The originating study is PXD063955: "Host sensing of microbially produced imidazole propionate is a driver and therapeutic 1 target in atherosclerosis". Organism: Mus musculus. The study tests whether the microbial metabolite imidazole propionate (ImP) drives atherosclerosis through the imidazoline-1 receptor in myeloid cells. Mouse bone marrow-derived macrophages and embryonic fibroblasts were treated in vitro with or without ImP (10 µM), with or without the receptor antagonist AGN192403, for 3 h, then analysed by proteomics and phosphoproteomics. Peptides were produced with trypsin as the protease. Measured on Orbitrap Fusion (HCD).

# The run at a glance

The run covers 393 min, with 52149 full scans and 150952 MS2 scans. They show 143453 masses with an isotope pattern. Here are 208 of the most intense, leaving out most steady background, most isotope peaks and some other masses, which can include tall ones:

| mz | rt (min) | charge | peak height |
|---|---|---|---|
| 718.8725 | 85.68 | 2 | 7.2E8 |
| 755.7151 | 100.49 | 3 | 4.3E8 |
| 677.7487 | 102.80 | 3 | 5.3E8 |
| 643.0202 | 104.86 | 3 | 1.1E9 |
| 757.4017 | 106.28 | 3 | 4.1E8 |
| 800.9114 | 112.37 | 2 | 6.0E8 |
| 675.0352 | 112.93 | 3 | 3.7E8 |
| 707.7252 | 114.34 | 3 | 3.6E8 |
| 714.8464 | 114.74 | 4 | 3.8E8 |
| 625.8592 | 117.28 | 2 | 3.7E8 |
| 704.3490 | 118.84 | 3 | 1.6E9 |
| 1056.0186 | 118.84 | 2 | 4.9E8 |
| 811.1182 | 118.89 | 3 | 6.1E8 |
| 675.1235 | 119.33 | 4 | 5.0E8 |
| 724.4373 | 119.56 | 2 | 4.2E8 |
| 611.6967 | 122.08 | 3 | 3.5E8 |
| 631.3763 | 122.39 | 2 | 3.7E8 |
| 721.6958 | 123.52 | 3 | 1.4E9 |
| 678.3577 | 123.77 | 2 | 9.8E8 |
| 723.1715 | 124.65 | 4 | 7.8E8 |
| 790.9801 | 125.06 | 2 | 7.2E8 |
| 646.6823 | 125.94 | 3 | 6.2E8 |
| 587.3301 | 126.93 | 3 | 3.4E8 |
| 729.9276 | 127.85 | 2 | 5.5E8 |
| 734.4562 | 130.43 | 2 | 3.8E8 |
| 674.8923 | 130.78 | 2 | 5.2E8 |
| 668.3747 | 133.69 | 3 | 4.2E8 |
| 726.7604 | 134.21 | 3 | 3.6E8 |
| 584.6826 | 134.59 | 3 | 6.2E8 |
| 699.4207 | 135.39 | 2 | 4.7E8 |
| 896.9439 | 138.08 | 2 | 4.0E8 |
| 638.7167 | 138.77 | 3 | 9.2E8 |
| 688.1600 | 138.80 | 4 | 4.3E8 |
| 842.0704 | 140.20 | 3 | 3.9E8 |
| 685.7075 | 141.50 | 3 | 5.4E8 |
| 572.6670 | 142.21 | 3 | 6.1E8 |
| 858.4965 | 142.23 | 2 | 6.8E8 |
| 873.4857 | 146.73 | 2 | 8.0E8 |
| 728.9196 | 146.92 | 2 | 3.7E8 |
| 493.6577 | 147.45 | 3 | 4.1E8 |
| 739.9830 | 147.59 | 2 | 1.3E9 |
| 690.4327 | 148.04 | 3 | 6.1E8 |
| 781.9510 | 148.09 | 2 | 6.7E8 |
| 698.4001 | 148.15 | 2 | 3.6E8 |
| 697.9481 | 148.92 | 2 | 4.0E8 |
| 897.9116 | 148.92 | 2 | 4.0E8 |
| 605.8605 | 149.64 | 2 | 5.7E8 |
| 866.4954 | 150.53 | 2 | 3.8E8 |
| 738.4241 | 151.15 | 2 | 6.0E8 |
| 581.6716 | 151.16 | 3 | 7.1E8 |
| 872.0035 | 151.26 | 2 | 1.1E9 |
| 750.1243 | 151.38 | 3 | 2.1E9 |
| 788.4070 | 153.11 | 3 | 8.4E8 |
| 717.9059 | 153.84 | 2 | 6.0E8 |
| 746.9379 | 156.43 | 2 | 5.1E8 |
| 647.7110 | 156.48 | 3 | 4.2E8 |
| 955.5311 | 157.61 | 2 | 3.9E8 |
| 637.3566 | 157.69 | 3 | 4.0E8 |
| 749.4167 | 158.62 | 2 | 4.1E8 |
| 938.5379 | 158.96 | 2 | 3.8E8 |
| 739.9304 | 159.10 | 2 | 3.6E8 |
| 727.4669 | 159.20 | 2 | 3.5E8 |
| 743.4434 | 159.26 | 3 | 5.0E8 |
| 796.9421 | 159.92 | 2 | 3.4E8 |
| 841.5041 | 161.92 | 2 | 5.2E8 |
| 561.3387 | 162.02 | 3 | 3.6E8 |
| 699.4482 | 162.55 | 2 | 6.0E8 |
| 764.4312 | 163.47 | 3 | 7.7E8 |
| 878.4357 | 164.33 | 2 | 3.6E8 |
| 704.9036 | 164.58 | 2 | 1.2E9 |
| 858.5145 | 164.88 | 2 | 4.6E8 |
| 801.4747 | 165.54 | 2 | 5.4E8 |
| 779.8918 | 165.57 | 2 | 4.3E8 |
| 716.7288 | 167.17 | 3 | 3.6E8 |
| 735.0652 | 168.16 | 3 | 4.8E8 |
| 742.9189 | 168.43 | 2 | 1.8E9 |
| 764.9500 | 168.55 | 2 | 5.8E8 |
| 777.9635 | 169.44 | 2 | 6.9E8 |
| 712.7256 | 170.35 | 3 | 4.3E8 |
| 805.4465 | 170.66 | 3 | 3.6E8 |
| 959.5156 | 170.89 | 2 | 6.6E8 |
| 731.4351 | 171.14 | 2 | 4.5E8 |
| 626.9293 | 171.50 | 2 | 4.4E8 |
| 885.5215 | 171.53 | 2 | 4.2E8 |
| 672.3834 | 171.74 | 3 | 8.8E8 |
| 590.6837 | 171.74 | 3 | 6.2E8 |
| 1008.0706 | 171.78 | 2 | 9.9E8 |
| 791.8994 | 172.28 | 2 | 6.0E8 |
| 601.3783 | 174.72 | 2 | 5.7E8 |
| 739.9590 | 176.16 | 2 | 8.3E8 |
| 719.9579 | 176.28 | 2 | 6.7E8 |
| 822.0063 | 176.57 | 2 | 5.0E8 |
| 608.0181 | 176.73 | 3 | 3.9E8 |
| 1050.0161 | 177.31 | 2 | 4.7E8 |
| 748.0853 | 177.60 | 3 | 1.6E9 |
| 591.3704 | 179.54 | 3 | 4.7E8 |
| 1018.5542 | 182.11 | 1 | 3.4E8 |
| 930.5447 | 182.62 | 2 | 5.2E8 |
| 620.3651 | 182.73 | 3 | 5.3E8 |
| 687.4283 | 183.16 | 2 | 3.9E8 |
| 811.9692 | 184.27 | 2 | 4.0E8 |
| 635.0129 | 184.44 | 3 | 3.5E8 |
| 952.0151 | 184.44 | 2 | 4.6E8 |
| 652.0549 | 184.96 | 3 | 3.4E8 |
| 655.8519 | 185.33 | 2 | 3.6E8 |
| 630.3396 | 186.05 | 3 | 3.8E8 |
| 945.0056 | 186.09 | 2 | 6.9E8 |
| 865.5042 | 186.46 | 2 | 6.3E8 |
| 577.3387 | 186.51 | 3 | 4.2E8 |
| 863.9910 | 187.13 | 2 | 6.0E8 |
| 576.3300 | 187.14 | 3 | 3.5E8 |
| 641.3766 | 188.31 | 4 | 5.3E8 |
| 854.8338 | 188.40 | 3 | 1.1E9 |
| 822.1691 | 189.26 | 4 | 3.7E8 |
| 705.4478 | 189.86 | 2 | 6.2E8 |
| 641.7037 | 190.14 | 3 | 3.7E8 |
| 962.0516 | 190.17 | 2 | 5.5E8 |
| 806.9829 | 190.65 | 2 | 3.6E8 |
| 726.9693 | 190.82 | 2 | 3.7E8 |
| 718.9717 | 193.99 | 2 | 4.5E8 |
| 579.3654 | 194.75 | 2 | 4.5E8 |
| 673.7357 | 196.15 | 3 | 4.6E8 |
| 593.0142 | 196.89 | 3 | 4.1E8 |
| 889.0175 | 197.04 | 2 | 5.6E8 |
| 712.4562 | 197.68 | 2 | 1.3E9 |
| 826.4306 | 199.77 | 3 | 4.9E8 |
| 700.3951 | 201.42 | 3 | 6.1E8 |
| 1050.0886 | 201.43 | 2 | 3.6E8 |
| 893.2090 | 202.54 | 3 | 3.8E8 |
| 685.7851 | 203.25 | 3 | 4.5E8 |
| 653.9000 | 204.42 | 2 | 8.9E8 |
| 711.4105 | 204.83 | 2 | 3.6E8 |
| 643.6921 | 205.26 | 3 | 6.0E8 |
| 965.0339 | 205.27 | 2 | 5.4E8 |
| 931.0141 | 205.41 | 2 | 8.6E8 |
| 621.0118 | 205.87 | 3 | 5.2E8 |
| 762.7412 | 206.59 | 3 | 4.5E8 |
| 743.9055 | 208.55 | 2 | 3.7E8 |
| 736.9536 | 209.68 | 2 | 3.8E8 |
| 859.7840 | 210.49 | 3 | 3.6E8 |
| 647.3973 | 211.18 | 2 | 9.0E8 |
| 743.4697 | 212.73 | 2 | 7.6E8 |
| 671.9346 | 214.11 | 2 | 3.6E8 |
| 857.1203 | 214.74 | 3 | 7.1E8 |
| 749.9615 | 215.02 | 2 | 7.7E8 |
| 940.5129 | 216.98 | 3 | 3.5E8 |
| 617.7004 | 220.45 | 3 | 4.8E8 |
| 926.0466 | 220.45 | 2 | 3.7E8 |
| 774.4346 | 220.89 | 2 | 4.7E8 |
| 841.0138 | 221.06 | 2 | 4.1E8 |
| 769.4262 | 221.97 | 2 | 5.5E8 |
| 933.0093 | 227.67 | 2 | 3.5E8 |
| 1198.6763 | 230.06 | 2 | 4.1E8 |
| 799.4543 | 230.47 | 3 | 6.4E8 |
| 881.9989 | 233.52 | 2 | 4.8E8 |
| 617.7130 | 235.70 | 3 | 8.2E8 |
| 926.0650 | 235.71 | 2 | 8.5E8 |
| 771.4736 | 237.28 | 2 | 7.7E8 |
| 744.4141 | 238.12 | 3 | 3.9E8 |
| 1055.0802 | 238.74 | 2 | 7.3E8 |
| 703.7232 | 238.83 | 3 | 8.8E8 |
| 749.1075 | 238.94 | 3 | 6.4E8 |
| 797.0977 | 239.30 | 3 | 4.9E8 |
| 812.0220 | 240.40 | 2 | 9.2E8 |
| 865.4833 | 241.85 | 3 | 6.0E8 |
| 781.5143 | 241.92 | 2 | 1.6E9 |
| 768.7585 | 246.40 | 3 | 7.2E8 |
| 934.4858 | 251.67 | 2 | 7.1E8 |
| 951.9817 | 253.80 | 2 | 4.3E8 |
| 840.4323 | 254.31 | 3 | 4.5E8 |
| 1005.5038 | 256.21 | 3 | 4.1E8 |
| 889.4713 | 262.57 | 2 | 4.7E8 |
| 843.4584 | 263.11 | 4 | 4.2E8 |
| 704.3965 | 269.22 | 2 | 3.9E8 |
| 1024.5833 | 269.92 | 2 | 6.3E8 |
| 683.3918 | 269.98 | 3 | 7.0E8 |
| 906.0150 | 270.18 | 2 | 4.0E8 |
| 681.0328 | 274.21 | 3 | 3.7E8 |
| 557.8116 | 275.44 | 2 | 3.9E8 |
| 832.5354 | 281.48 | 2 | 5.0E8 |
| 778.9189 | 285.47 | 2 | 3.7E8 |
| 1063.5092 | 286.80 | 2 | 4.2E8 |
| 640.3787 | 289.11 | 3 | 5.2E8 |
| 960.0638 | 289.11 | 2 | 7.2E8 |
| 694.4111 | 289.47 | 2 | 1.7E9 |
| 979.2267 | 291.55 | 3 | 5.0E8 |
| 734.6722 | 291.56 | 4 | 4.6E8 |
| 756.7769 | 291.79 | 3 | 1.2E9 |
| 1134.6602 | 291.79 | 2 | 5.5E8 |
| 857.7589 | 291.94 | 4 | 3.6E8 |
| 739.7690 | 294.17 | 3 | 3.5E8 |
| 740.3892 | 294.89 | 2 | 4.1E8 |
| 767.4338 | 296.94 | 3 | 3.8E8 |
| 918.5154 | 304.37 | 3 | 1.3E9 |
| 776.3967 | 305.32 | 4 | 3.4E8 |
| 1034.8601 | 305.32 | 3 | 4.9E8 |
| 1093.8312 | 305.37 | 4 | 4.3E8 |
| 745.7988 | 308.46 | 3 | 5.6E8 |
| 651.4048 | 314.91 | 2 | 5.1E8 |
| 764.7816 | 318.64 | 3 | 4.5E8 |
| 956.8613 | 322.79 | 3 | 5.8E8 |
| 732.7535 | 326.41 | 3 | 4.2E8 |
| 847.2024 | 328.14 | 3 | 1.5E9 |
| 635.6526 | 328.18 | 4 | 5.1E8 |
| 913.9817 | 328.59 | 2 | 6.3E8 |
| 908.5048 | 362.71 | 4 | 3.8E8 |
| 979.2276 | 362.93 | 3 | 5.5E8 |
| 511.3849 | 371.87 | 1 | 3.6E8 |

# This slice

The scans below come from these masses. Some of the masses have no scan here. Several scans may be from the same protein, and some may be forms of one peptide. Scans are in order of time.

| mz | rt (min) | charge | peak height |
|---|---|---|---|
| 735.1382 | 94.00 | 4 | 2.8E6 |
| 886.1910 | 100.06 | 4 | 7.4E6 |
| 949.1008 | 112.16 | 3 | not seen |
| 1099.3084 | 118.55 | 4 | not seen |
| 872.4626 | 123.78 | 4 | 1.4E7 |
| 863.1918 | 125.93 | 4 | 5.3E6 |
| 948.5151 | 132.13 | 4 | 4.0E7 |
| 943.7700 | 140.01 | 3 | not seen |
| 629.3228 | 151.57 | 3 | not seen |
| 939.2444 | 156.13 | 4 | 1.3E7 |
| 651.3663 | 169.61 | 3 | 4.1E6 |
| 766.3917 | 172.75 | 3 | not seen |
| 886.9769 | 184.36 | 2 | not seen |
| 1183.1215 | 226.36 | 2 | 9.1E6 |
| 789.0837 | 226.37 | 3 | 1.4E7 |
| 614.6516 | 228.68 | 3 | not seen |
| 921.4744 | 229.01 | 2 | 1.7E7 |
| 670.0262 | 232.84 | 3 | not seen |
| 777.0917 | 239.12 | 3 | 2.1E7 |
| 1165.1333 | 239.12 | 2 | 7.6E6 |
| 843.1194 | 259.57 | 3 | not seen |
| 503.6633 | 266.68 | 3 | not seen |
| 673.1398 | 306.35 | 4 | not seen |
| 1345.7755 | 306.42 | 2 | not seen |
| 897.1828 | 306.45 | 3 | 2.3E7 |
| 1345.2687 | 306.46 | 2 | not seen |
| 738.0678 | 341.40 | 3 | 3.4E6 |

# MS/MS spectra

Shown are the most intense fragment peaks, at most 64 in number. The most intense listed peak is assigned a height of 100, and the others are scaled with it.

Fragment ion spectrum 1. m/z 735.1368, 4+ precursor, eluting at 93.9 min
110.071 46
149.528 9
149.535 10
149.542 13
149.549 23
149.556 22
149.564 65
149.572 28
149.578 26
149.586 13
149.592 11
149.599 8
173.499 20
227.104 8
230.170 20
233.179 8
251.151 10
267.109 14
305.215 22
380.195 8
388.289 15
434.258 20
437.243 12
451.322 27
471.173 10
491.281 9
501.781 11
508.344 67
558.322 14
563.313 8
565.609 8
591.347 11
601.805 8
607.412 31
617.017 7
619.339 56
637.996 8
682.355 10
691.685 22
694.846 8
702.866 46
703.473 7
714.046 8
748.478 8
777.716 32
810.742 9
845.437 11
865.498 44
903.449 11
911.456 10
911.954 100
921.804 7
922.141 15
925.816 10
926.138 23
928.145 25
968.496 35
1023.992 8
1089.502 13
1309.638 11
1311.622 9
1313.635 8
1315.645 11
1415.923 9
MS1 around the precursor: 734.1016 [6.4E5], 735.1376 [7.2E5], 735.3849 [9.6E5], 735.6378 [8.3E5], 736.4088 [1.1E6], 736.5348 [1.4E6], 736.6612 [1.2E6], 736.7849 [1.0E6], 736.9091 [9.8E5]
What each peak is: 911.954 b11++, 508.344 y2+, 619.339 b3+, 110.071 immonium H, 865.498 y5+, 968.496 b12++, 777.716 b15+++, 607.412 y3+, 451.322 y1+, 691.685 b13+++, 305.215 whole tag, 434.258 b1+, 558.322 y7++, 267.109 HE internal, 1089.502 b7+, 501.781 y6++, 845.437 b5+, 591.347 a3+, 903.449 b11-NH3++, 251.151 LH internal, 471.173 PEED internal, 491.281 b2+, 810.742 b16+++, 227.104 PE internal, 380.195 LHE internal, 617.017 y11+++
ID: [+304.2071]-EGQPEEDGK[+304.2071]EDLHEEVGK[+304.2071]
Certainty: 99%
Source protein: High mobility group nucleosome-binding domain-containing protein 5 (Hmgn5, Q9JL35)

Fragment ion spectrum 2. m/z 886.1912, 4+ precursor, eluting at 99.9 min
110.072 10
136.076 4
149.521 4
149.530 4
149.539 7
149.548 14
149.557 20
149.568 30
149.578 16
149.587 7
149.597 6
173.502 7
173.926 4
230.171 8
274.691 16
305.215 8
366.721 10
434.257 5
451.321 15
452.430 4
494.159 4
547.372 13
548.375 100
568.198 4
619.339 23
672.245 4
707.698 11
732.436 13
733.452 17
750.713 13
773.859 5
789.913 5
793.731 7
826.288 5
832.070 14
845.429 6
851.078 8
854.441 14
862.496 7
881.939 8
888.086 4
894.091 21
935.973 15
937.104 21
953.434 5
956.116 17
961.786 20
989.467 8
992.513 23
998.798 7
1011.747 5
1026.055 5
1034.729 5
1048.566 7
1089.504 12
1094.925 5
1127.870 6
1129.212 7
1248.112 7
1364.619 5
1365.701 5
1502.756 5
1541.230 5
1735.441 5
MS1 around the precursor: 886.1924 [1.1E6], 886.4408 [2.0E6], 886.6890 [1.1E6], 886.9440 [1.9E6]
What each peak is: 548.375 y2+, 619.339 b3+, 992.513 b12++, 894.091 b18+++, 937.104 b19+++, 956.116 b20+++, 733.452 y4+, 274.691 y2++, 451.321 y1+, 935.973 b11++, 832.070 b16+++, 854.441 b10++, 750.713 b14+++, 1089.504 b7+, 707.698 b13+++, 110.072 immonium H, 851.078 b17+++, 305.215 whole tag, 881.939 precursor-NH3++++, 862.496 y5+, 793.731 b15+++, 1048.566 y7+, 998.798 b21+++, 845.429 b5+, 789.913 b9++, 434.257 b1+, 136.076 immonium Y
ID: [+304.2071]-EGQPEEDGK[+304.2071]EYLHEEDGEEGQPK[+304.2071]
Certainty: 99%
Source protein: High mobility group nucleosome-binding domain-containing protein 5 (Hmgn5, Q9JL35)

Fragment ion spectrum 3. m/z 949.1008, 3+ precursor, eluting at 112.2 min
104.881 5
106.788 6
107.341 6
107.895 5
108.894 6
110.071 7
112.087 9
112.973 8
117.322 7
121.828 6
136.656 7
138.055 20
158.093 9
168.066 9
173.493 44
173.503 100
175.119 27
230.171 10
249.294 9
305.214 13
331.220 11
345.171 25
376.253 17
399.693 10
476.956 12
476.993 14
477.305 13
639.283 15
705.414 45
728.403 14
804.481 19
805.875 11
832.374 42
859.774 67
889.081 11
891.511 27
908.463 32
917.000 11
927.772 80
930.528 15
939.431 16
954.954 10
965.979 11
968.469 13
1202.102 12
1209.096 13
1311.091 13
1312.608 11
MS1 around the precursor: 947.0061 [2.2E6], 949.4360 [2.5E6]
What each peak is: 927.772 precursor-CH4SO+++, 832.374 y14++, 175.119 y1+, 345.171 y5++, 939.431 y16++, 639.283 y10++, 305.214 whole tag, 968.469 b6+, 331.220 y2+, 112.087 immonium R-NH3, 158.093 y1-NH3+
ID: [+304.2071]-SM[+15.9949]SQVDVDSGIENMEVDENDRR
Certainty: 90%
Source protein: Ubiquitin conjugation factor E4 B (Ube4b, Q9ES00)

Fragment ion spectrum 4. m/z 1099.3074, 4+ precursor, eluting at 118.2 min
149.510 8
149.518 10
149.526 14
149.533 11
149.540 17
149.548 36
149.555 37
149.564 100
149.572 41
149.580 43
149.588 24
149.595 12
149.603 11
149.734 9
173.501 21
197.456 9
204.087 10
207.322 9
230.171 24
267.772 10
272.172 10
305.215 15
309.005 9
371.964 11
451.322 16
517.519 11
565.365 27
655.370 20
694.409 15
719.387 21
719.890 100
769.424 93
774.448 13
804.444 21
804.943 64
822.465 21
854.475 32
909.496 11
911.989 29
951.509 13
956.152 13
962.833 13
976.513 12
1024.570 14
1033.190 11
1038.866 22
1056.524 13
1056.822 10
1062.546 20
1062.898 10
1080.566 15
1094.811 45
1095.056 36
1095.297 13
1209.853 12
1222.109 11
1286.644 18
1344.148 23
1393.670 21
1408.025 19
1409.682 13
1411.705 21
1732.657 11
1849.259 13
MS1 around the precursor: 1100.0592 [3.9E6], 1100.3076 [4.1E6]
What each peak is: 719.890 b7++, 769.424 b8++, 804.943 b9++, 1094.811 precursor-H2O++++, 1095.056 precursor-NH3++++, 854.475 b10++, 911.989 b11++, 565.365 y2+, 1344.148 y19++, 1038.866 b20+++, 1393.670 y20++, 822.465 y5+, 655.370 b6++, 1062.546 b21+++, 1286.644 y18++, 451.322 y1+, 305.215 whole tag, 1080.566 y7+, 694.409 y3+, 951.509 y6+, 962.833 b18+++, 1409.682 y10+, 976.513 b12++, 1222.109 y17++
ID: [+304.2071]-K[+304.2071]EEGEQEVAVDEGSDENK[+304.2071]VEAEEEGAENK[+304.2071]
Certainty: 99%
Source protein: High mobility group nucleosome-binding domain-containing protein 5 (Hmgn5, Q9JL35)

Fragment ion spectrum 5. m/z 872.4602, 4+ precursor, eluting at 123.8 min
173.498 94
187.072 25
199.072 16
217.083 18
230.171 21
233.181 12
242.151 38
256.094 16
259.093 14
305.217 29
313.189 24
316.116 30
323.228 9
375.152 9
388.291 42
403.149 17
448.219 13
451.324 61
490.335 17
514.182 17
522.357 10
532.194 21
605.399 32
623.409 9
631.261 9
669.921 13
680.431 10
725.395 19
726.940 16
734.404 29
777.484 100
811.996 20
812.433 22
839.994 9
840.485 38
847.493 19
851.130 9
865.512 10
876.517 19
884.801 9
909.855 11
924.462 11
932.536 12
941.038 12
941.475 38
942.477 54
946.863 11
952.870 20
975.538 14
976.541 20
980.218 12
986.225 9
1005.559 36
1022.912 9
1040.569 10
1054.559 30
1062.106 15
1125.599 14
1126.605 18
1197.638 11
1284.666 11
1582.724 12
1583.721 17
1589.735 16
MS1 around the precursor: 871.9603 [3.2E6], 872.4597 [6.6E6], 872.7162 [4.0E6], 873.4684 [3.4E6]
What each peak is: 777.484 y5+, 451.324 y1+, 1005.559 y13++, 605.399 y6++, 316.116 GEE internal, 305.217 whole tag, 734.404 EDGK[+304.2071] internal, 532.194 b5+, 952.870 y18+++, 811.996 y10++, 876.517 y11++, 217.083 b2+, 403.149 b4+, 514.182 b5-H2O+, 256.094 b3-H2O+, 199.072 b2-H2O+, 726.940 y8++, 1062.106 y14++, 669.921 y7++, 941.038 y12++, 909.855 y17+++, 522.357 y2+, 680.431 y4+, 631.261 b6+, 623.409 y3+, 375.152 a4+
ID: DTGEEVEDGK[+304.2071]IEEEGLNEK[+304.2071]PGTAK[+304.2071]
Certainty: 99%
Source protein: High mobility group nucleosome-binding domain-containing protein 5 (Hmgn5, Q9JL35)

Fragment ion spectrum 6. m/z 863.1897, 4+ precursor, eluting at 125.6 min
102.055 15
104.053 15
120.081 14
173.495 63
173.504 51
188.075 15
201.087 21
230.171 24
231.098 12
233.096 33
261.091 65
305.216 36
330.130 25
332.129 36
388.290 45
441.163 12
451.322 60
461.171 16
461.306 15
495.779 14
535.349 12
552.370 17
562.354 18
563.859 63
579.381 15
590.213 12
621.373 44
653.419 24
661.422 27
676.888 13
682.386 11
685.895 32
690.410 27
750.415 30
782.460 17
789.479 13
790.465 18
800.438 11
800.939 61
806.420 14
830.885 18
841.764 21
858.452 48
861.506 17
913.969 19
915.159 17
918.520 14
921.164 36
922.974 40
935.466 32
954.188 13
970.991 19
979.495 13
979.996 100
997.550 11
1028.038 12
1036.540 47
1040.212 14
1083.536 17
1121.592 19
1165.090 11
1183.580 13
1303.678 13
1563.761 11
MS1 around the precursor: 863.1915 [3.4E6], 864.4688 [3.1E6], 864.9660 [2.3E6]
What each peak is: 979.996 y12++, 261.091 b2+, 563.859 y5++, 800.939 y9++, 451.322 y1+, 858.452 y10++, 1036.540 y13++, 621.373 y6++, 922.974 y11++, 921.164 y16+++, 332.129 b3+, 305.216 whole tag, 233.096 a2+, 685.895 y7++, 750.415 y8++, 690.410 K[+304.2071]EQ internal, 661.422 EVK[+304.2071] internal, 330.130 EAE internal, 201.087 EA internal, 1121.592 b7+, 970.991 y12-H2O++, 913.969 y11-H2O++, 790.465 EEVK[+304.2071] internal, 562.354 K[+304.2071]E internal, 461.171 b4+, 102.055 immonium E, 104.053 immonium M, 1040.212 y19+++, 676.888 y7-H2O++, 954.188 y17+++, 789.479 VK[+304.2071]EQ internal, 535.349 y4++, 231.098 TE internal, 590.213 b5+, 1165.090 y15++
ID: MEAEEVK[+304.2071]EQINEDTEEDGGEK[+304.2071]K[+304.2071]
Certainty: 99%
Source protein: High mobility group nucleosome-binding domain-containing protein 5 (Hmgn5, Q9JL35)

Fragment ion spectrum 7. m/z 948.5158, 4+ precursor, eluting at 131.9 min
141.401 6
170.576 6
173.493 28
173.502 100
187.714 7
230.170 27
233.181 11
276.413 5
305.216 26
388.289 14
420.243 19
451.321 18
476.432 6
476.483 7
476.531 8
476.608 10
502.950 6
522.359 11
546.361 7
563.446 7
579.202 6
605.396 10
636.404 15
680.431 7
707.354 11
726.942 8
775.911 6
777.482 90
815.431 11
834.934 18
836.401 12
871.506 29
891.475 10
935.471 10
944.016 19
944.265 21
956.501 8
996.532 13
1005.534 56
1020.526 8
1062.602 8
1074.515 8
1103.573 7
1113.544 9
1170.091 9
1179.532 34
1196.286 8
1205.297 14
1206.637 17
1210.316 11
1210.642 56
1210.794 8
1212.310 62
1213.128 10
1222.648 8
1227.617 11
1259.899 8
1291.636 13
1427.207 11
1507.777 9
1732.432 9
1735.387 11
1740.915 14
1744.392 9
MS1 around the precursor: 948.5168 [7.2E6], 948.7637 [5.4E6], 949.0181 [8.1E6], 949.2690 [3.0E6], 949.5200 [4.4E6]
Relative to scan 5, the neutral mass is about 304.22 Da heavier. Recurring here: scan 5's y1+, y2+, y4+, y5+, y6++ and y8++. Moved by the same mass: scan 5's b4+ to 707.354, b5+ to 836.401, b6+ to 935.471.
What each peak is: 777.482 y5+, 1179.532 b8+, 871.506 y16+++, 305.216 whole tag, 944.265 precursor-NH3++++, 944.016 precursor-H2O++++, 420.243 b1+, 451.321 y1+, 834.934 b10++, 1291.636 b18++, 836.401 b5+, 522.359 y2+, 707.354 b4+, 935.471 b6+, 891.475 b11++, 605.396 y6++, 1507.777 b19++, 1170.091 b16++, 1113.544 b15++, 1020.526 b13++, 726.942 y8++, 680.431 y4+
ID: [+304.2071]-DTGEEVEDGK[+304.2071]IEEEGLNEK[+304.2071]PGTAK[+304.2071]
Certainty: 99%
Source protein: High mobility group nucleosome-binding domain-containing protein 5 (Hmgn5, Q9JL35)

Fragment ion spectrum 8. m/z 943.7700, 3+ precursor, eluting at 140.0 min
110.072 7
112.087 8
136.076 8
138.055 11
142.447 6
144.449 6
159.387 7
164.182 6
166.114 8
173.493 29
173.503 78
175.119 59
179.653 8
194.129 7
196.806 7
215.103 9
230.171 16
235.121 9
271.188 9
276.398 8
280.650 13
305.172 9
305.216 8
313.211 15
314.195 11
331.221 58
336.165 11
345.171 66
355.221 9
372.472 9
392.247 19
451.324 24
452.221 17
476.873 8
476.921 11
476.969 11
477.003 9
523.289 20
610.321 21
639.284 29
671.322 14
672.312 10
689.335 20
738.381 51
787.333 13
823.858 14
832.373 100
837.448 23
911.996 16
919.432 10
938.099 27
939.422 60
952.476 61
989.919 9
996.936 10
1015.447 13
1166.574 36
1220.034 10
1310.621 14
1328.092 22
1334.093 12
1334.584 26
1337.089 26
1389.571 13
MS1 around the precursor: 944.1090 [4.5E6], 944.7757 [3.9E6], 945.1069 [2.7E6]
Against scan 3, this peptide measures about 15.99 Da lighter. The peaks in common include that scan's y1+, y2+, y5++, y10++, y14++ and y16++. Shifted by that mass: scan 3's b6+ to 952.476.
What each peak is: 832.373 y14++, 345.171 y5++, 952.476 b6+, 939.422 y16++, 175.119 y1+, 331.221 y2+, 738.381 b4+, 1166.574 b8+, 639.284 y10++, 938.099 precursor-NH3+++, 837.448 b5+, 1328.092 b21++, 610.321 b3+, 689.335 y5+, 523.289 b2+, 392.247 b1+, 452.221 y7++, 313.211 y2-H2O+, 823.858 y14-NH3++, 1310.621 b10+, 671.322 y5-H2O+, 787.333 y6-NH3+, 1015.447 y8-NH3+, 280.650 y4++, 1389.571 y11-NH3+, 336.165 y5-H2O++, 314.195 y2-NH3+, 996.936 y17++, 672.312 y5-NH3+, 215.103 VD internal, 305.216 whole tag, 112.087 immonium R-NH3, 166.114 y2++
ID: [+304.2071]-SMSQVDVDSGIENMEVDENDRR
Certainty: 99%
Source protein: Ubiquitin conjugation factor E4 B (Ube4b, Q9ES00)

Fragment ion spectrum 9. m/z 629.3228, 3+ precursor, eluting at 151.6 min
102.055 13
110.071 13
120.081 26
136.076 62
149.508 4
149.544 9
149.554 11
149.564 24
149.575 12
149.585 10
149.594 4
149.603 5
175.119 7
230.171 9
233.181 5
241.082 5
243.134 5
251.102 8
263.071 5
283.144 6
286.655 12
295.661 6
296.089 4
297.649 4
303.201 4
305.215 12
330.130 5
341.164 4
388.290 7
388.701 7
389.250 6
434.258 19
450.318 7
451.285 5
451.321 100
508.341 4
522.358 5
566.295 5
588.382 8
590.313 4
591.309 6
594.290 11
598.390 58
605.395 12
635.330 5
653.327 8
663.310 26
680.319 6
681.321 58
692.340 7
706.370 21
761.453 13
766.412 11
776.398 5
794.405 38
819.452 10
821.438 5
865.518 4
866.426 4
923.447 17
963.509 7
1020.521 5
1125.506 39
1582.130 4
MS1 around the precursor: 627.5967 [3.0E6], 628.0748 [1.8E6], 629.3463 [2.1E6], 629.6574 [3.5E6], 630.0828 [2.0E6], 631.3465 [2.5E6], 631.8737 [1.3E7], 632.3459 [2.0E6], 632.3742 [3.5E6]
What each peak is: 451.321 y1+, 136.076 immonium Y, 598.390 y2+, 681.321 b3+, 1125.506 b7+, 794.405 b4+, 663.310 b3-H2O+, 120.081 immonium F, 434.258 b1+, 923.447 b5+, 761.453 y3+, 102.055 immonium E, 305.215 whole tag, 766.412 a4+, 594.290 b2+, 653.327 a3+, 963.509 y5+, 776.398 b4-H2O+, 243.134 LE internal, 566.295 a2+
ID: [+304.2071]-EC[+57.0215]SLESDYFK[+304.2071]
Certainty: 99%
Source protein: Ubiquitin conjugation factor E4 B (Ube4b, Q9ES00)

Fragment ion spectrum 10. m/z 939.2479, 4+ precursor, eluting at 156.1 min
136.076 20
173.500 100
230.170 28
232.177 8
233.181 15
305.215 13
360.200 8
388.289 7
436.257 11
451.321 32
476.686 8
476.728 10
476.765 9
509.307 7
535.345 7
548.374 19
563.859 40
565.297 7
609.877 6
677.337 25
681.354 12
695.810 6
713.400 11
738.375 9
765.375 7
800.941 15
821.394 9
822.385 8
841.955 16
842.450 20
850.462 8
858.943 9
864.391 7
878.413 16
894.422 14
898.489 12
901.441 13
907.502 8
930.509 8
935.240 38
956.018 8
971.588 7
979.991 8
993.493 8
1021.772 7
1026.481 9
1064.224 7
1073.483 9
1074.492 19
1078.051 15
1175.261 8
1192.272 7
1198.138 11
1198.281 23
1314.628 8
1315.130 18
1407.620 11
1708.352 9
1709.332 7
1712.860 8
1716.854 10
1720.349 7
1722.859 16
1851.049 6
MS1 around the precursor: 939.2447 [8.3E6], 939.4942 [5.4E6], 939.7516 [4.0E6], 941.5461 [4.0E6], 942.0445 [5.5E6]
Against scan 6, the neutral mass is about 304.23 Da heavier. The peaks in common include that scan's y1+, y4++, y5++, y9++ and y12++.
What each peak is: 563.859 y5++, 451.321 y1+, 842.450 b9++ 13C, 1315.130 b17++ 13C, 841.955 b9++, 800.941 y9++, 894.422 b5+, 305.215 whole tag, 898.489 b10++, 436.257 b1+, 713.400 b7++, 979.991 y12++, 1314.628 b17++, 993.493 b6+, 565.297 b2+, 765.375 b4+, 535.345 y4++
ID: [+304.2071]-MEAEEVK[+304.2071]EQINEDTEEDGGEK[+304.2071]K[+304.2071]
Certainty: 99%
Source protein: High mobility group nucleosome-binding domain-containing protein 5 (Hmgn5, Q9JL35)

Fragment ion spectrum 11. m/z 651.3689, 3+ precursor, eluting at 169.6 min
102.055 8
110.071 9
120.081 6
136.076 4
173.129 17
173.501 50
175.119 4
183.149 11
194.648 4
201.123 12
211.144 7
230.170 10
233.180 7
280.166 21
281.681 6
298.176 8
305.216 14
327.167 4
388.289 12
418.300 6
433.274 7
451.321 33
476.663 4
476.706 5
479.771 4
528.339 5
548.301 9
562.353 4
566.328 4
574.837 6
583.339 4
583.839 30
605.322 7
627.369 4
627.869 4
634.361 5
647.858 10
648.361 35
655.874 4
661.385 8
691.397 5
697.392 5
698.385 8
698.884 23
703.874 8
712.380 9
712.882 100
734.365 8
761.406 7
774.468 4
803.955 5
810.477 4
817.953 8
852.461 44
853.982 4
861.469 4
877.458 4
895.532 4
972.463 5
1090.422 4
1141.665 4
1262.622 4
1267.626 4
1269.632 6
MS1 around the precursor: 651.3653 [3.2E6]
What each peak is: 712.882 b7++, 852.461 b10-H2O++, 648.361 b6++, 583.839 b5++, 280.166 PLS-H2O internal, 173.129 LS-CO internal, 305.216 whole tag, 201.123 LS internal, 183.149 PL-CO internal, 548.301 b2+, 102.055 immonium E, 734.365 b4+, 703.874 b7-H2O++, 298.176 PLS internal, 817.953 b9++, 211.144 PL internal, 433.274 b1+, 761.406 b8++, 605.322 b3+, 574.837 b5-H2O++, 691.397 EK[+304.2071]E internal, 528.339 y5+, 861.469 b10++, 562.353 EK[+304.2071] internal
ID: [+304.2071]-QDGEK[+304.2071]EEPLSIV
Certainty: 99%
Source protein: High mobility group nucleosome-binding domain-containing protein 5 (Hmgn5, Q9JL35)

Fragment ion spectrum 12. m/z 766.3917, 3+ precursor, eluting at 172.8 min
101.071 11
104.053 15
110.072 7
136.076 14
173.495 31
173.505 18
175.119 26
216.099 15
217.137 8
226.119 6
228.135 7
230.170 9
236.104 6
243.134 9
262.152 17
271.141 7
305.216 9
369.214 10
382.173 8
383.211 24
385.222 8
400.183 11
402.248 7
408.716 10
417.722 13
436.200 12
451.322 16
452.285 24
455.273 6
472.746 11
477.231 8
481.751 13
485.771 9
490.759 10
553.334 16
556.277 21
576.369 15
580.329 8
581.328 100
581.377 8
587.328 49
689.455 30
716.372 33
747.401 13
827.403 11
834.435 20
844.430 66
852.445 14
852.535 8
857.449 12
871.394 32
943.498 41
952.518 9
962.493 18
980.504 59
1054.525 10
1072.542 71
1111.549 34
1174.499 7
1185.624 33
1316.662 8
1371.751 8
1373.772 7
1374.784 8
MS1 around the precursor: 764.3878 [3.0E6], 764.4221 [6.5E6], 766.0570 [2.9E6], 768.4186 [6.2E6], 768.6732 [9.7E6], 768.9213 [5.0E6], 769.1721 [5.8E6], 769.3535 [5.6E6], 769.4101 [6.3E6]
What each peak is: 581.328 b2+, 1072.542 y9+, 844.430 y7+, 980.504 b6+, 587.328 y5+, 943.498 y8+, 1111.549 b7+, 1185.624 y10+, 716.372 y6+, 175.119 y1+, 452.285 b1+, 834.435 b5-H2O+, 962.493 b6-H2O+, 553.334 a2+, 104.053 immonium M, 216.099 SQ internal, 852.445 b5+, 747.401 b4-H2O+, 101.071 immonium Q, 400.183 PSSQ internal, 827.403 y7-NH3+, 1054.525 y9-H2O+, 243.134 IE internal, 305.216 whole tag, 1316.662 y11+, 385.222 y3-NH3+, 228.135 VQ internal, 402.248 y3+
ID: [+304.2071]-FEPSSQMIEVQEGQNLR at M+1
Certainty: 90%
Source protein: BOS complex subunit NOMO1 (Nomo1, Q6GQT9)

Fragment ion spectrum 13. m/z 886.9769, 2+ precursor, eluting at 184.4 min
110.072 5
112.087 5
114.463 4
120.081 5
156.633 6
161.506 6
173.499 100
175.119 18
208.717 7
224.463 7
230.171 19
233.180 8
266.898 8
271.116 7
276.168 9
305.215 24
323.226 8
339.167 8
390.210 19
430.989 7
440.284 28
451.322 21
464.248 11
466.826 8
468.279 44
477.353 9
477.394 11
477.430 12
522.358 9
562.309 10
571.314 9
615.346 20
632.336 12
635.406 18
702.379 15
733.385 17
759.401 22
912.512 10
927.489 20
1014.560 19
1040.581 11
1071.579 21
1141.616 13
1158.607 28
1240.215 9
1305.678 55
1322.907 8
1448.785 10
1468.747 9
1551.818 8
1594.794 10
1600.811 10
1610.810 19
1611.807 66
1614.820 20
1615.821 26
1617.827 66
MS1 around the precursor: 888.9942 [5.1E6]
What each peak is: 1305.678 y12+, 468.279 b1+, 440.284 a1+, 1158.607 y11+, 305.215 whole tag, 759.401 b4+, 1071.579 y10+, 927.489 b6+, 615.346 b2+, 1014.560 y9+, 390.210 y3+, 175.119 y1+, 733.385 y6+, 702.379 b3+, 1141.616 b8+, 632.336 y5+, 1040.581 b7+, 276.168 y2+, 112.087 immonium R-NH3, 120.081 immonium F
ID: [+304.2071]-YFSGPAITLENTR
Certainty: 99%
Source protein: Ubiquitin conjugation factor E4 B (Ube4b, Q9ES00)

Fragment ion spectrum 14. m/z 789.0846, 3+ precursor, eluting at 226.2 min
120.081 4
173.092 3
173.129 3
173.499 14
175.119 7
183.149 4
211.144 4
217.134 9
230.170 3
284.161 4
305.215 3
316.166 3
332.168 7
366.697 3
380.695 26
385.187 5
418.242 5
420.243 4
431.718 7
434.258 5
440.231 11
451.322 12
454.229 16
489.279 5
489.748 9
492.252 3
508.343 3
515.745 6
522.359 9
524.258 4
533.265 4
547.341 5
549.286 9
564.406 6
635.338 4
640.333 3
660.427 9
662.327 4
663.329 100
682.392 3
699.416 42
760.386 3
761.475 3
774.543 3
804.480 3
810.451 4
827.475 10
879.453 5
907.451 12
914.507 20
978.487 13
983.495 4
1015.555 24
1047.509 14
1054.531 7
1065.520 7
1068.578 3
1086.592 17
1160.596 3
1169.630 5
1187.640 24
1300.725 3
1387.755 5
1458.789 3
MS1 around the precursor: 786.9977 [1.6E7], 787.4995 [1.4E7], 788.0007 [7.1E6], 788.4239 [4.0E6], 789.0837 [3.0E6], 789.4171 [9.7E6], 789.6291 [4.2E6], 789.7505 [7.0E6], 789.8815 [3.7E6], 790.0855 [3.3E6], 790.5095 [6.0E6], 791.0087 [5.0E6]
What each peak is: 663.329 b3+, 699.416 y7+, 1187.640 y12+, 1015.555 y10+, 914.507 y9+, 1086.592 y11+, 1047.509 b7-H2O+, 978.487 b6+, 907.451 b5+, 827.475 y8+, 549.286 b2+, 1065.520 b7+, 175.119 y1+, 1387.755 y14+, 489.279 y5+, 879.453 a5+, 418.242 y4+, 1169.630 y12-H2O+, 211.144 PI internal, 183.149 PI-CO internal, 420.243 b1+, 120.081 immonium F, 635.338 a3+, 810.451 y8-NH3+, 305.215 whole tag, 1458.789 y15+, 760.386 b4+, 1160.596 b8-H2O+, 173.092 TA internal, 1300.725 y13+, 682.392 y7-NH3+, 316.166 PFA internal, 1068.578 y11-H2O+
ID: [+304.2071]-DENPFASLTATSQPIATAAR
Certainty: 99%
Source protein: Ubiquitin conjugation factor E4 B (Ube4b, Q9ES00)

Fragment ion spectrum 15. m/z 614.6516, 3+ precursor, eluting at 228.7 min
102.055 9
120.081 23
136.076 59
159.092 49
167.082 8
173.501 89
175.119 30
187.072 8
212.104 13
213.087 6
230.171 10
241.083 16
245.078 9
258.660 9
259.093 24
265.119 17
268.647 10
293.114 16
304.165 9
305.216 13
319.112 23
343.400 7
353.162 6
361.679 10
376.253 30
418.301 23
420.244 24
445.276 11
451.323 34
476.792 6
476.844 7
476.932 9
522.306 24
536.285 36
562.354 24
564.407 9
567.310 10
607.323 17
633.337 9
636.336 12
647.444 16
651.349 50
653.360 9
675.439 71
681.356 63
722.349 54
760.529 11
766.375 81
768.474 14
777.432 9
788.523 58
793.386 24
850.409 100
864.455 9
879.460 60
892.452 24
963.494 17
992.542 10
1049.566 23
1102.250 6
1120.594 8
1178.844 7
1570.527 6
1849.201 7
What each peak is: 850.409 b6+, 766.375 y6+, 879.460 y7+, 722.349 b4+, 651.349 y5+, 536.285 b2+, 175.119 y1+, 376.253 b1+, 522.306 y4+, 793.386 b5+, 120.081 immonium F, 1049.566 y9+, 607.323 b3+, 963.494 b7+, 305.216 whole tag, 992.542 y8+, 633.337 y5-H2O+, 102.055 immonium E, 1120.594 y10+
ID: [+304.2071]-AC[+57.0215]ADAGLLDESFLR
Certainty: 99%
Source protein: Ubiquitin conjugation factor E4 B (Ube4b, Q9ES00)

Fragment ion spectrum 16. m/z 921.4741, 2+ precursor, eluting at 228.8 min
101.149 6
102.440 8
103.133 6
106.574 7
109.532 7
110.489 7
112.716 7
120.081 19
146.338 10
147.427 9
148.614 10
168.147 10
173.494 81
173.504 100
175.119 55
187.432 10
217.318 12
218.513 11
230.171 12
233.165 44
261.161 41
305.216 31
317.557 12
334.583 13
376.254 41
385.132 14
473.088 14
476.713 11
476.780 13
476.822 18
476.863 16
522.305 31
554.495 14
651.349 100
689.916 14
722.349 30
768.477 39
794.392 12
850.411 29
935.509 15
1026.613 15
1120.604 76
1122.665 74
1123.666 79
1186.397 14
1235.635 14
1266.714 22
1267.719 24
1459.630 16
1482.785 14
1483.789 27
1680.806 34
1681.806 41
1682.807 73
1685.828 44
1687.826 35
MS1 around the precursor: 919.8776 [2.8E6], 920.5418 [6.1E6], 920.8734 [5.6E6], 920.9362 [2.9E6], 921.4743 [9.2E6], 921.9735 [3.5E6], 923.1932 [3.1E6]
Same neutral mass as scan 15, at another charge and at about the same time. Recurring here: scan 15's b1+, b4+, b6+, y1+, y4+, y5+ and y10+.
What each peak is: 651.349 y5+, 1120.604 y10+, 175.119 y1+, 376.254 b1+, 522.305 y4+, 305.216 whole tag, 722.349 b4+, 850.411 b6+, 120.081 immonium F, 1235.635 y11+
ID: [+304.2071]-AC[+57.0215]ADAGLLDESFLR
Certainty: 99%
Source protein: Ubiquitin conjugation factor E4 B (Ube4b, Q9ES00)

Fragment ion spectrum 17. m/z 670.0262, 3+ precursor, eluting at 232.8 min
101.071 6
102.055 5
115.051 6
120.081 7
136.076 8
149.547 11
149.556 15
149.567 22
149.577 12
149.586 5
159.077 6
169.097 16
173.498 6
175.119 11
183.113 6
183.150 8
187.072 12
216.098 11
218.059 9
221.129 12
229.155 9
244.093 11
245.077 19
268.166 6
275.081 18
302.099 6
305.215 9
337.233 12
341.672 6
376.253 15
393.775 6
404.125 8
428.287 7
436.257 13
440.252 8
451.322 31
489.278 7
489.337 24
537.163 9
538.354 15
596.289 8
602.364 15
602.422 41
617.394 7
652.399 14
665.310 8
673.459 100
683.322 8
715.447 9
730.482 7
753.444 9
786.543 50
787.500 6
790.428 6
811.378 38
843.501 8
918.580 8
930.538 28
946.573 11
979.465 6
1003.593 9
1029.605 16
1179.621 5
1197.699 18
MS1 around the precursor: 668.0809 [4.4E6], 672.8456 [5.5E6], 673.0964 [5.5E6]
What each peak is: 811.378 b4+, 930.538 y8+, 1197.699 y11+, 1029.605 y9+, 602.364 y5+, 436.257 b1+, 175.119 y1+, 715.447 y6+, 305.215 whole tag, 665.310 b3-H2O+, 596.289 b2+, 843.501 y7+, 683.322 b3+, 489.278 y4+, 979.465 b6+, 268.166 PAV internal, 101.071 immonium Q
ID: [+304.2071]-MC[+57.0215]SQPAVSQLLSNIR
Certainty: 99%
Source protein: Ubiquitin conjugation factor E4 B (Ube4b, Q9ES00)

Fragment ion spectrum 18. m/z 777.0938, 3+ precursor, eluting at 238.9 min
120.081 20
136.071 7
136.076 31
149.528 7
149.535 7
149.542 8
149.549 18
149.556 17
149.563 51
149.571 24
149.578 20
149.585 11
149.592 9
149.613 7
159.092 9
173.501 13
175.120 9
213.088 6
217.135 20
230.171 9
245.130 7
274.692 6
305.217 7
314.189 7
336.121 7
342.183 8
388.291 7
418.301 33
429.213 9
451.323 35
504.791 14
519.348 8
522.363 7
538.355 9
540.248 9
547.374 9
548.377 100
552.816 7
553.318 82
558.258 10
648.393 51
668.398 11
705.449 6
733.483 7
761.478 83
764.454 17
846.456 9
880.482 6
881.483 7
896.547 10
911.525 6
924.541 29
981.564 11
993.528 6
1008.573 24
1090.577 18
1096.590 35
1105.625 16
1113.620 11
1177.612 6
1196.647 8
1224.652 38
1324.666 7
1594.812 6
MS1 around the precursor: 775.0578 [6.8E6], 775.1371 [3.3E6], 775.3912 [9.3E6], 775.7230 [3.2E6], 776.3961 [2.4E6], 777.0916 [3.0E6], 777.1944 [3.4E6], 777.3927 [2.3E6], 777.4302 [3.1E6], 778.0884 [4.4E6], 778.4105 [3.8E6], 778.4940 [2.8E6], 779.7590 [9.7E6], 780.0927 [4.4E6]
What each peak is: 548.377 y2+, 761.478 b4+, 553.318 y7++, 648.393 b3+, 1224.652 b8+, 451.323 y1+, 1096.590 b7+, 418.301 b1+, 136.076 immonium Y, 924.541 b5+, 1008.573 y6+, 120.081 immonium F, 217.135 PF-CO internal, 764.454 y4+, 1105.625 y7+, 504.791 y6++, 981.564 b6+, 896.547 a5+, 558.258 PPFSE internal, 429.213 PPFS internal, 342.183 PPF internal, 519.348 b2+, 733.483 a4+, 305.217 whole tag, 245.130 PF internal, 336.121 YGD internal, 274.692 y2++, 911.525 y5+
ID: [+304.2071]-LTELYGDQPPFSEPK[+304.2071]
Certainty: 99%
Source protein: Ubiquitin conjugation factor E4 B (Ube4b, Q9ES00)

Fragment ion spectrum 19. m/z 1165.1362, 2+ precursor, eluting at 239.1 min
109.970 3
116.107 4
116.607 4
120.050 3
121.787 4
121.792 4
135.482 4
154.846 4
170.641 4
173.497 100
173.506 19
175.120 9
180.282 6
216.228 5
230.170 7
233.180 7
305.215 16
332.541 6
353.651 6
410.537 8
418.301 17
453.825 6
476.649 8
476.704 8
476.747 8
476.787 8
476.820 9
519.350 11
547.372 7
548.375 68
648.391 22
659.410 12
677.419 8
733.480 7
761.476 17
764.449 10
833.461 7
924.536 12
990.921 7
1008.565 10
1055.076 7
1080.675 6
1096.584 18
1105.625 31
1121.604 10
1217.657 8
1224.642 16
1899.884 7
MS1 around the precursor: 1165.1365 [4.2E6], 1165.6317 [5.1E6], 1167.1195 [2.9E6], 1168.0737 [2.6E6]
Same neutral mass as scan 18, at another charge and at about the same time. Recurring here: scan 18's b4+, b5+, b7+, b8+, y2+, y4+, y6+ and y7+.
What each peak is: 548.375 y2+, 1105.625 y7+, 648.391 b3+, 1096.584 b7+, 418.301 b1+, 761.476 b4+, 1224.642 b8+, 305.215 whole tag, 659.410 y3-H2O+, 924.536 b5+, 519.350 b2+, 1008.565 y6+, 764.449 y4+, 677.419 y3+, 733.480 a4+
ID: [+304.2071]-LTELYGDQPPFSEPK[+304.2071]
Certainty: 99%
Source protein: Ubiquitin conjugation factor E4 B (Ube4b, Q9ES00)

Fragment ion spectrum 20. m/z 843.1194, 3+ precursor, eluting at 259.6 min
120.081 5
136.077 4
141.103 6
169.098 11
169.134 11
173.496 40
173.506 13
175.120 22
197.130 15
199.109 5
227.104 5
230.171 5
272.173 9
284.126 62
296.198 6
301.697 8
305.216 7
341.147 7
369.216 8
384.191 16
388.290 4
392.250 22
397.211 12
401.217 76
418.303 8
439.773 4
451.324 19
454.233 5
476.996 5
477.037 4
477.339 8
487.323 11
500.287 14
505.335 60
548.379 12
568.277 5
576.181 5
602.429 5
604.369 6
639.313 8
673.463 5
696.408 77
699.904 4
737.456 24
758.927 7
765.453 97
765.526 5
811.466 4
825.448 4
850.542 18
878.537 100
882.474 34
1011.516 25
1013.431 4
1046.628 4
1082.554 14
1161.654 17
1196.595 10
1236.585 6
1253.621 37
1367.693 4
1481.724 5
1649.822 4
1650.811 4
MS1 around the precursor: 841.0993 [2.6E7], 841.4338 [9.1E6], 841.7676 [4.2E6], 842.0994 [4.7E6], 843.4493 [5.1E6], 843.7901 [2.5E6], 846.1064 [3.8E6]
What each peak is: 878.537 b5+, 765.453 b4+, 696.408 y6+, 401.217 y3+, 284.126 PAD internal, 505.335 b2+, 1253.621 y12+, 882.474 y8+, 1011.516 y9+, 737.456 a4+, 392.250 b1+, 175.120 y1+, 850.542 a5+, 1161.654 b8+, 384.191 y3-NH3+, 197.130 PV internal, 1082.554 y10+, 500.287 y4+, 397.211 LPAD internal, 169.134 PV-CO internal, 487.323 b2-H2O+, 169.098 PA internal, 1196.595 y11+, 477.339 a2+, 305.216 whole tag, 141.103 PA-CO internal, 1236.585 y12-NH3+, 296.198 PVV internal, 227.104 EP internal, 199.109 EP-CO internal, 568.277 PADIGN internal, 454.233 PADIG internal, 1481.724 y14+, 1046.628 b7+, 136.077 immonium Y, 825.448 y7+, 1649.822 y16+
ID: [+304.2071]-SLPYLPADIGNAEGEPVVPER
Certainty: 99%
Source protein: Ganglioside-induced differentiation-associated protein 2 (Gdap2, Q9DBL2)

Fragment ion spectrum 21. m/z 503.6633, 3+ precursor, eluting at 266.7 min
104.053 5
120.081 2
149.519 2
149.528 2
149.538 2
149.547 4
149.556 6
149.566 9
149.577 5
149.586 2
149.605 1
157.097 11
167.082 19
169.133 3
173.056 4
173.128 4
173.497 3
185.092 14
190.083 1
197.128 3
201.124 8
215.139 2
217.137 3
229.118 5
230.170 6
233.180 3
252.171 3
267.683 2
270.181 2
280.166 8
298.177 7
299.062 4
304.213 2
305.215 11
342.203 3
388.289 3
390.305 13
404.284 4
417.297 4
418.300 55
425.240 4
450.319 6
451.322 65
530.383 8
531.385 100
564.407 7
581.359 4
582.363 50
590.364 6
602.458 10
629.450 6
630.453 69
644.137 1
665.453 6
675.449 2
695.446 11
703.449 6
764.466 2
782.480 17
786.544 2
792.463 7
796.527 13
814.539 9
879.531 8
What each peak is: 531.385 b2+, 630.453 b3+, 451.322 y1+, 418.300 b1+, 582.363 y2+, 167.082 PS-H2O internal, 782.480 y4+, 185.092 PS internal, 390.305 a1+, 796.527 b5-H2O+, 695.446 y3+, 305.215 whole tag, 157.097 PS-CO internal, 602.458 a3+, 814.539 b5+, 280.166 PSL-H2O internal, 879.531 y5+, 201.124 SL internal, 298.177 PSL internal, 104.053 immonium M, 173.128 SL-CO internal, 197.128 VP internal, 169.133 VP-CO internal, 764.466 y4-H2O+, 786.544 a5+
ID: [+304.2071]-LLVPSLMK[+304.2071]
Certainty: 99%
Source protein: Ubiquitin conjugation factor E4 B (Ube4b, Q9ES00)

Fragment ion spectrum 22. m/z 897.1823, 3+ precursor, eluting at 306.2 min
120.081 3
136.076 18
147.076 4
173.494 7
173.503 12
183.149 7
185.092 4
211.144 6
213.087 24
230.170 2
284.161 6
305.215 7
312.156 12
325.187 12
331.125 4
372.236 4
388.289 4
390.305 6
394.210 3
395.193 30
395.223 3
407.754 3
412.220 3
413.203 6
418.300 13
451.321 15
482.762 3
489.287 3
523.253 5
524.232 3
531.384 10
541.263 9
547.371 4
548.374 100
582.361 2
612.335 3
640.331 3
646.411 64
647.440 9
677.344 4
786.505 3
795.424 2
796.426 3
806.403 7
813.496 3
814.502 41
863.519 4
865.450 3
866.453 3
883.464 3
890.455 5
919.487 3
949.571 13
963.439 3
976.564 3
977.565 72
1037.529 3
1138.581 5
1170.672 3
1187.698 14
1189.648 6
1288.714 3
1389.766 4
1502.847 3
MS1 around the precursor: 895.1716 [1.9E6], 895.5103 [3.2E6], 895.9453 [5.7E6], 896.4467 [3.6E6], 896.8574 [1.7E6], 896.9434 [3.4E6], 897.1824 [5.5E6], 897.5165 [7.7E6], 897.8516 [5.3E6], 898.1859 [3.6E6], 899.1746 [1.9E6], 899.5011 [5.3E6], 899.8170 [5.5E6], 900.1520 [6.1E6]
What each peak is: 548.374 y2+, 977.565 b6+, 646.411 b3+, 814.502 b5+, 213.087 DP internal, 136.076 immonium Y, 451.321 y1+, 1187.698 y8+, 418.300 b1+, 949.571 a6+, 312.156 PDV internal, 325.187 PLN internal, 531.384 b2+, 647.440 y3+, 541.263 PLNSE internal, 305.215 whole tag, 183.149 LP-CO internal, 211.144 LP internal, 390.305 a1+, 413.203 PDVT internal, 1189.648 b8+, 863.519 y5+, 1389.766 b10+, 185.092 DP-CO internal, 331.125 NSE internal, 640.331 PLNSEV internal, 786.505 a5+, 489.287 y6++, 412.220 PLNS internal, 1170.672 y8-NH3+, 1288.714 b9+, 1502.847 b11+
ID: [+304.2071]-ILDPAYPDVTLPLNSEVPK[+304.2071]
Certainty: 99%
Source protein: Ubiquitin conjugation factor E4 B (Ube4b, Q9ES00)

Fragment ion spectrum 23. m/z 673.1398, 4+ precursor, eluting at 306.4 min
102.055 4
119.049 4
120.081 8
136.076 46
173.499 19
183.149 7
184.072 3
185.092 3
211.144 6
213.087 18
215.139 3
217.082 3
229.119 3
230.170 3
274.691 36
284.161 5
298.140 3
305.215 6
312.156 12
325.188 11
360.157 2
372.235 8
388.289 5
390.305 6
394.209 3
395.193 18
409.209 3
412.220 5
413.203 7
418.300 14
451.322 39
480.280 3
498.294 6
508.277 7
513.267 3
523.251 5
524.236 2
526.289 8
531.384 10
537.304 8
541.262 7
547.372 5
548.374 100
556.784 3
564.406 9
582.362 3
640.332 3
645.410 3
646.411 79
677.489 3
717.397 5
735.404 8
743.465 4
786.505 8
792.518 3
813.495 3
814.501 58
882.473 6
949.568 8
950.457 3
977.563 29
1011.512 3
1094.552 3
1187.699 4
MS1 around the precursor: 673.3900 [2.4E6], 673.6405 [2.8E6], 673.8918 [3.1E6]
Same neutral mass as scan 22, at another charge and at about the same time. The peaks in common include scan 22's b1+, b2+, b3+, b5+, b6+, y1+, y2+ and y8+.
What each peak is: 548.374 y2+, 646.411 b3+, 814.501 b5+, 136.076 immonium Y, 451.322 y1+, 274.691 y2++, 977.563 b6+, 213.087 DP internal, 418.300 b1+, 312.156 PDV internal, 325.188 PLN internal, 531.384 b2+, 786.505 a5+, 526.289 PDVTL internal, 949.568 a6+, 541.262 PLNSE internal, 413.203 PDVT internal, 183.149 LP-CO internal, 390.305 a1+, 305.215 whole tag, 211.144 LP internal, 412.220 PLNS internal, 102.055 immonium E, 743.465 b4+, 1187.699 y8+, 185.092 DP-CO internal, 217.082 SE internal, 215.139 TL internal, 640.332 PLNSEV internal, 480.280 y6-H2O++, 229.119 LD internal
ID: [+304.2071]-ILDPAYPDVTLPLNSEVPK[+304.2071]
Certainty: 99%
Source protein: Ubiquitin conjugation factor E4 B (Ube4b, Q9ES00)

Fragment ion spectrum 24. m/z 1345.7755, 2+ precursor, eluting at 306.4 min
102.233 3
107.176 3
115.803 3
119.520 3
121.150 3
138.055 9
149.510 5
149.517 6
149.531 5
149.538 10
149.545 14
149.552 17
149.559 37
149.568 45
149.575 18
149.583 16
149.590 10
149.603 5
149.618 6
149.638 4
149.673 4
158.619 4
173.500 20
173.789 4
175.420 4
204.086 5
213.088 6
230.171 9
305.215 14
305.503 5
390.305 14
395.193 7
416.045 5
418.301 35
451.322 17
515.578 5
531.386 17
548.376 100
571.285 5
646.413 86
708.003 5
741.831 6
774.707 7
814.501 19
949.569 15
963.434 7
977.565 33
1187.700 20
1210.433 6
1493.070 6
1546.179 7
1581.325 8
What each peak is: 548.376 y2+, 646.413 b3+, 418.301 b1+, 977.565 b6+, 1187.700 y8+, 814.501 b5+, 451.322 y1+, 531.386 b2+, 949.569 a6+, 390.305 a1+, 305.215 whole tag, 213.088 DP internal
ID: [+304.2071]-ILDPAYPDVTLPLNSEVPK[+304.2071] at M+1
Certainty: 90%
Source protein: Ubiquitin conjugation factor E4 B (Ube4b, Q9ES00)

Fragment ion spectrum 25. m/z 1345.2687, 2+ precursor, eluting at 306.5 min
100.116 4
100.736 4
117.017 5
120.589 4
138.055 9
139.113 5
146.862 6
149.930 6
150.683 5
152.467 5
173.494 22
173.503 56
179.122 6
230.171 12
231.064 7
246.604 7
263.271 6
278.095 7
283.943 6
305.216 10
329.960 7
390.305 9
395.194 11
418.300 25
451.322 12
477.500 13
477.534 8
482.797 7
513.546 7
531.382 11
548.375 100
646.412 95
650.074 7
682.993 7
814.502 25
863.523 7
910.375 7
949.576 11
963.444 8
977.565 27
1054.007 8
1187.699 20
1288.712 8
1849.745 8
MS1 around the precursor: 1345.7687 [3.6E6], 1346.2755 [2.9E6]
Same neutral mass as scan 22, at another charge and at about the same time. Recurring here: that scan's b3+, b5+, b6+, b9+, y1+, y2+, y5+ and y8+.
What each peak is: 548.375 y2+, 646.412 b3+, 977.565 b6+, 814.502 b5+, 418.300 b1+, 1187.699 y8+, 451.322 y1+, 949.576 a6+, 531.382 b2+, 305.216 whole tag, 390.305 a1+, 1288.712 b9+, 863.523 y5+
ID: [+304.2071]-ILDPAYPDVTLPLNSEVPK[+304.2071]
Certainty: 99%
Source protein: Ubiquitin conjugation factor E4 B (Ube4b, Q9ES00)

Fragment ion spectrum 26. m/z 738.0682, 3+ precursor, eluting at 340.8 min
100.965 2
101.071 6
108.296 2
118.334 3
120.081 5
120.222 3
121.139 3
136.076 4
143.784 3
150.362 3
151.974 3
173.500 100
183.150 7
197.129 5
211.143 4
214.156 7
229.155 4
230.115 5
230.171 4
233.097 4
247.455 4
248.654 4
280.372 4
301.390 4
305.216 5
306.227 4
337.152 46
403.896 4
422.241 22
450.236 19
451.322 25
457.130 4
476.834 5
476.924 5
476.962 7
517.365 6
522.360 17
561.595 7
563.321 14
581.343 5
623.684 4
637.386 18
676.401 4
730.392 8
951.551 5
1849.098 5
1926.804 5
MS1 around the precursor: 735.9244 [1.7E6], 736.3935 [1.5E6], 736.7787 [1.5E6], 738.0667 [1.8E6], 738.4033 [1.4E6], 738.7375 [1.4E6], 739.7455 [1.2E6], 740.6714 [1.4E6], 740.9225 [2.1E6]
What each peak is: nothing assigned
ID: not identified

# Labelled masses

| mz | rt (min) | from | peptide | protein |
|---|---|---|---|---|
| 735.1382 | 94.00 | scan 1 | [+304.2071]-EGQPEEDGK[+304.2071]EDLHEEVGK[+304.2071] | Hmgn5 |
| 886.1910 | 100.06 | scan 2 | [+304.2071]-EGQPEEDGK[+304.2071]EYLHEEDGEEGQPK[+304.2071] | Hmgn5 |
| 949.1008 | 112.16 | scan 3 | [+304.2071]-SM[+15.9949]SQVDVDSGIENMEVDENDRR | Ube4b |
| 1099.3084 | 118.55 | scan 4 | [+304.2071]-K[+304.2071]EEGEQEVAVDEGSDENK[+304.2071]VEAEEEGAENK[+304.2071] | Hmgn5 |
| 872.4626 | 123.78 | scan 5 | DTGEEVEDGK[+304.2071]IEEEGLNEK[+304.2071]PGTAK[+304.2071] | Hmgn5 |
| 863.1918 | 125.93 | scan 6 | MEAEEVK[+304.2071]EQINEDTEEDGGEK[+304.2071]K[+304.2071] | Hmgn5 |
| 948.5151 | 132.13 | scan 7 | [+304.2071]-DTGEEVEDGK[+304.2071]IEEEGLNEK[+304.2071]PGTAK[+304.2071] | Hmgn5 |
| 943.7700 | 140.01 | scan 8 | [+304.2071]-SMSQVDVDSGIENMEVDENDRR | Ube4b |
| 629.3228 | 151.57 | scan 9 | [+304.2071]-EC[+57.0215]SLESDYFK[+304.2071] | Ube4b |
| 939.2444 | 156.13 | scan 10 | [+304.2071]-MEAEEVK[+304.2071]EQINEDTEEDGGEK[+304.2071]K[+304.2071] | Hmgn5 |
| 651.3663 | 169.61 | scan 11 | [+304.2071]-QDGEK[+304.2071]EEPLSIV | Hmgn5 |
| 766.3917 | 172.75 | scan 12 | [+304.2071]-FEPSSQMIEVQEGQNLR at M+1 | Nomo1 |
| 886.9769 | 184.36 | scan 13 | [+304.2071]-YFSGPAITLENTR | Ube4b |
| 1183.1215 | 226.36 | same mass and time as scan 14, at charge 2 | [+304.2071]-DENPFASLTATSQPIATAAR | Ube4b |
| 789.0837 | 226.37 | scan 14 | [+304.2071]-DENPFASLTATSQPIATAAR | Ube4b |
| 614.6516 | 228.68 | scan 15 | [+304.2071]-AC[+57.0215]ADAGLLDESFLR | Ube4b |
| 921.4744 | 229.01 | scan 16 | [+304.2071]-AC[+57.0215]ADAGLLDESFLR | Ube4b |
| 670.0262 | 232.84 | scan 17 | [+304.2071]-MC[+57.0215]SQPAVSQLLSNIR | Ube4b |
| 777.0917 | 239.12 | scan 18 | [+304.2071]-LTELYGDQPPFSEPK[+304.2071] | Ube4b |
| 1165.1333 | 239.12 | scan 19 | [+304.2071]-LTELYGDQPPFSEPK[+304.2071] | Ube4b |
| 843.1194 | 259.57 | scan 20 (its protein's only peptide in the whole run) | [+304.2071]-SLPYLPADIGNAEGEPVVPER | Gdap2 (rests on one peptide) |
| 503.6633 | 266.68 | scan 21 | [+304.2071]-LLVPSLMK[+304.2071] | Ube4b |
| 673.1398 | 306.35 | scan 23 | [+304.2071]-ILDPAYPDVTLPLNSEVPK[+304.2071] | Ube4b |
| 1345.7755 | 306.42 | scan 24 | [+304.2071]-ILDPAYPDVTLPLNSEVPK[+304.2071] at M+1 | Ube4b |
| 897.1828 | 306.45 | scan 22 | [+304.2071]-ILDPAYPDVTLPLNSEVPK[+304.2071] | Ube4b |
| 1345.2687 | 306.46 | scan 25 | [+304.2071]-ILDPAYPDVTLPLNSEVPK[+304.2071] | Ube4b |
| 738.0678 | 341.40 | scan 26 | unknown | - |

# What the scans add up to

- Scans 1, 2, 4, 5, 6, 7, 10 and 11: 6 peptides of High mobility group nucleosome-binding domain-containing protein 5 (Hmgn5, Q9JL35). These scans cover residues 92-113, 143-166, 237-254, 282-304, 363-391 and 395-406 of its 406 residues.
- Scans 3, 8, 9, 13, 14, 15, 16, 17, 18, 19, 21, 22, 23, 24 and 25: 9 peptides of Ubiquitin conjugation factor E4 B (Ube4b, Q9ES00). These scans cover residues 116-137, 218-237, 318-332, 404-413, 482-494, 609-623, 699-712, 728-746 and 836-843 of its 1173 residues.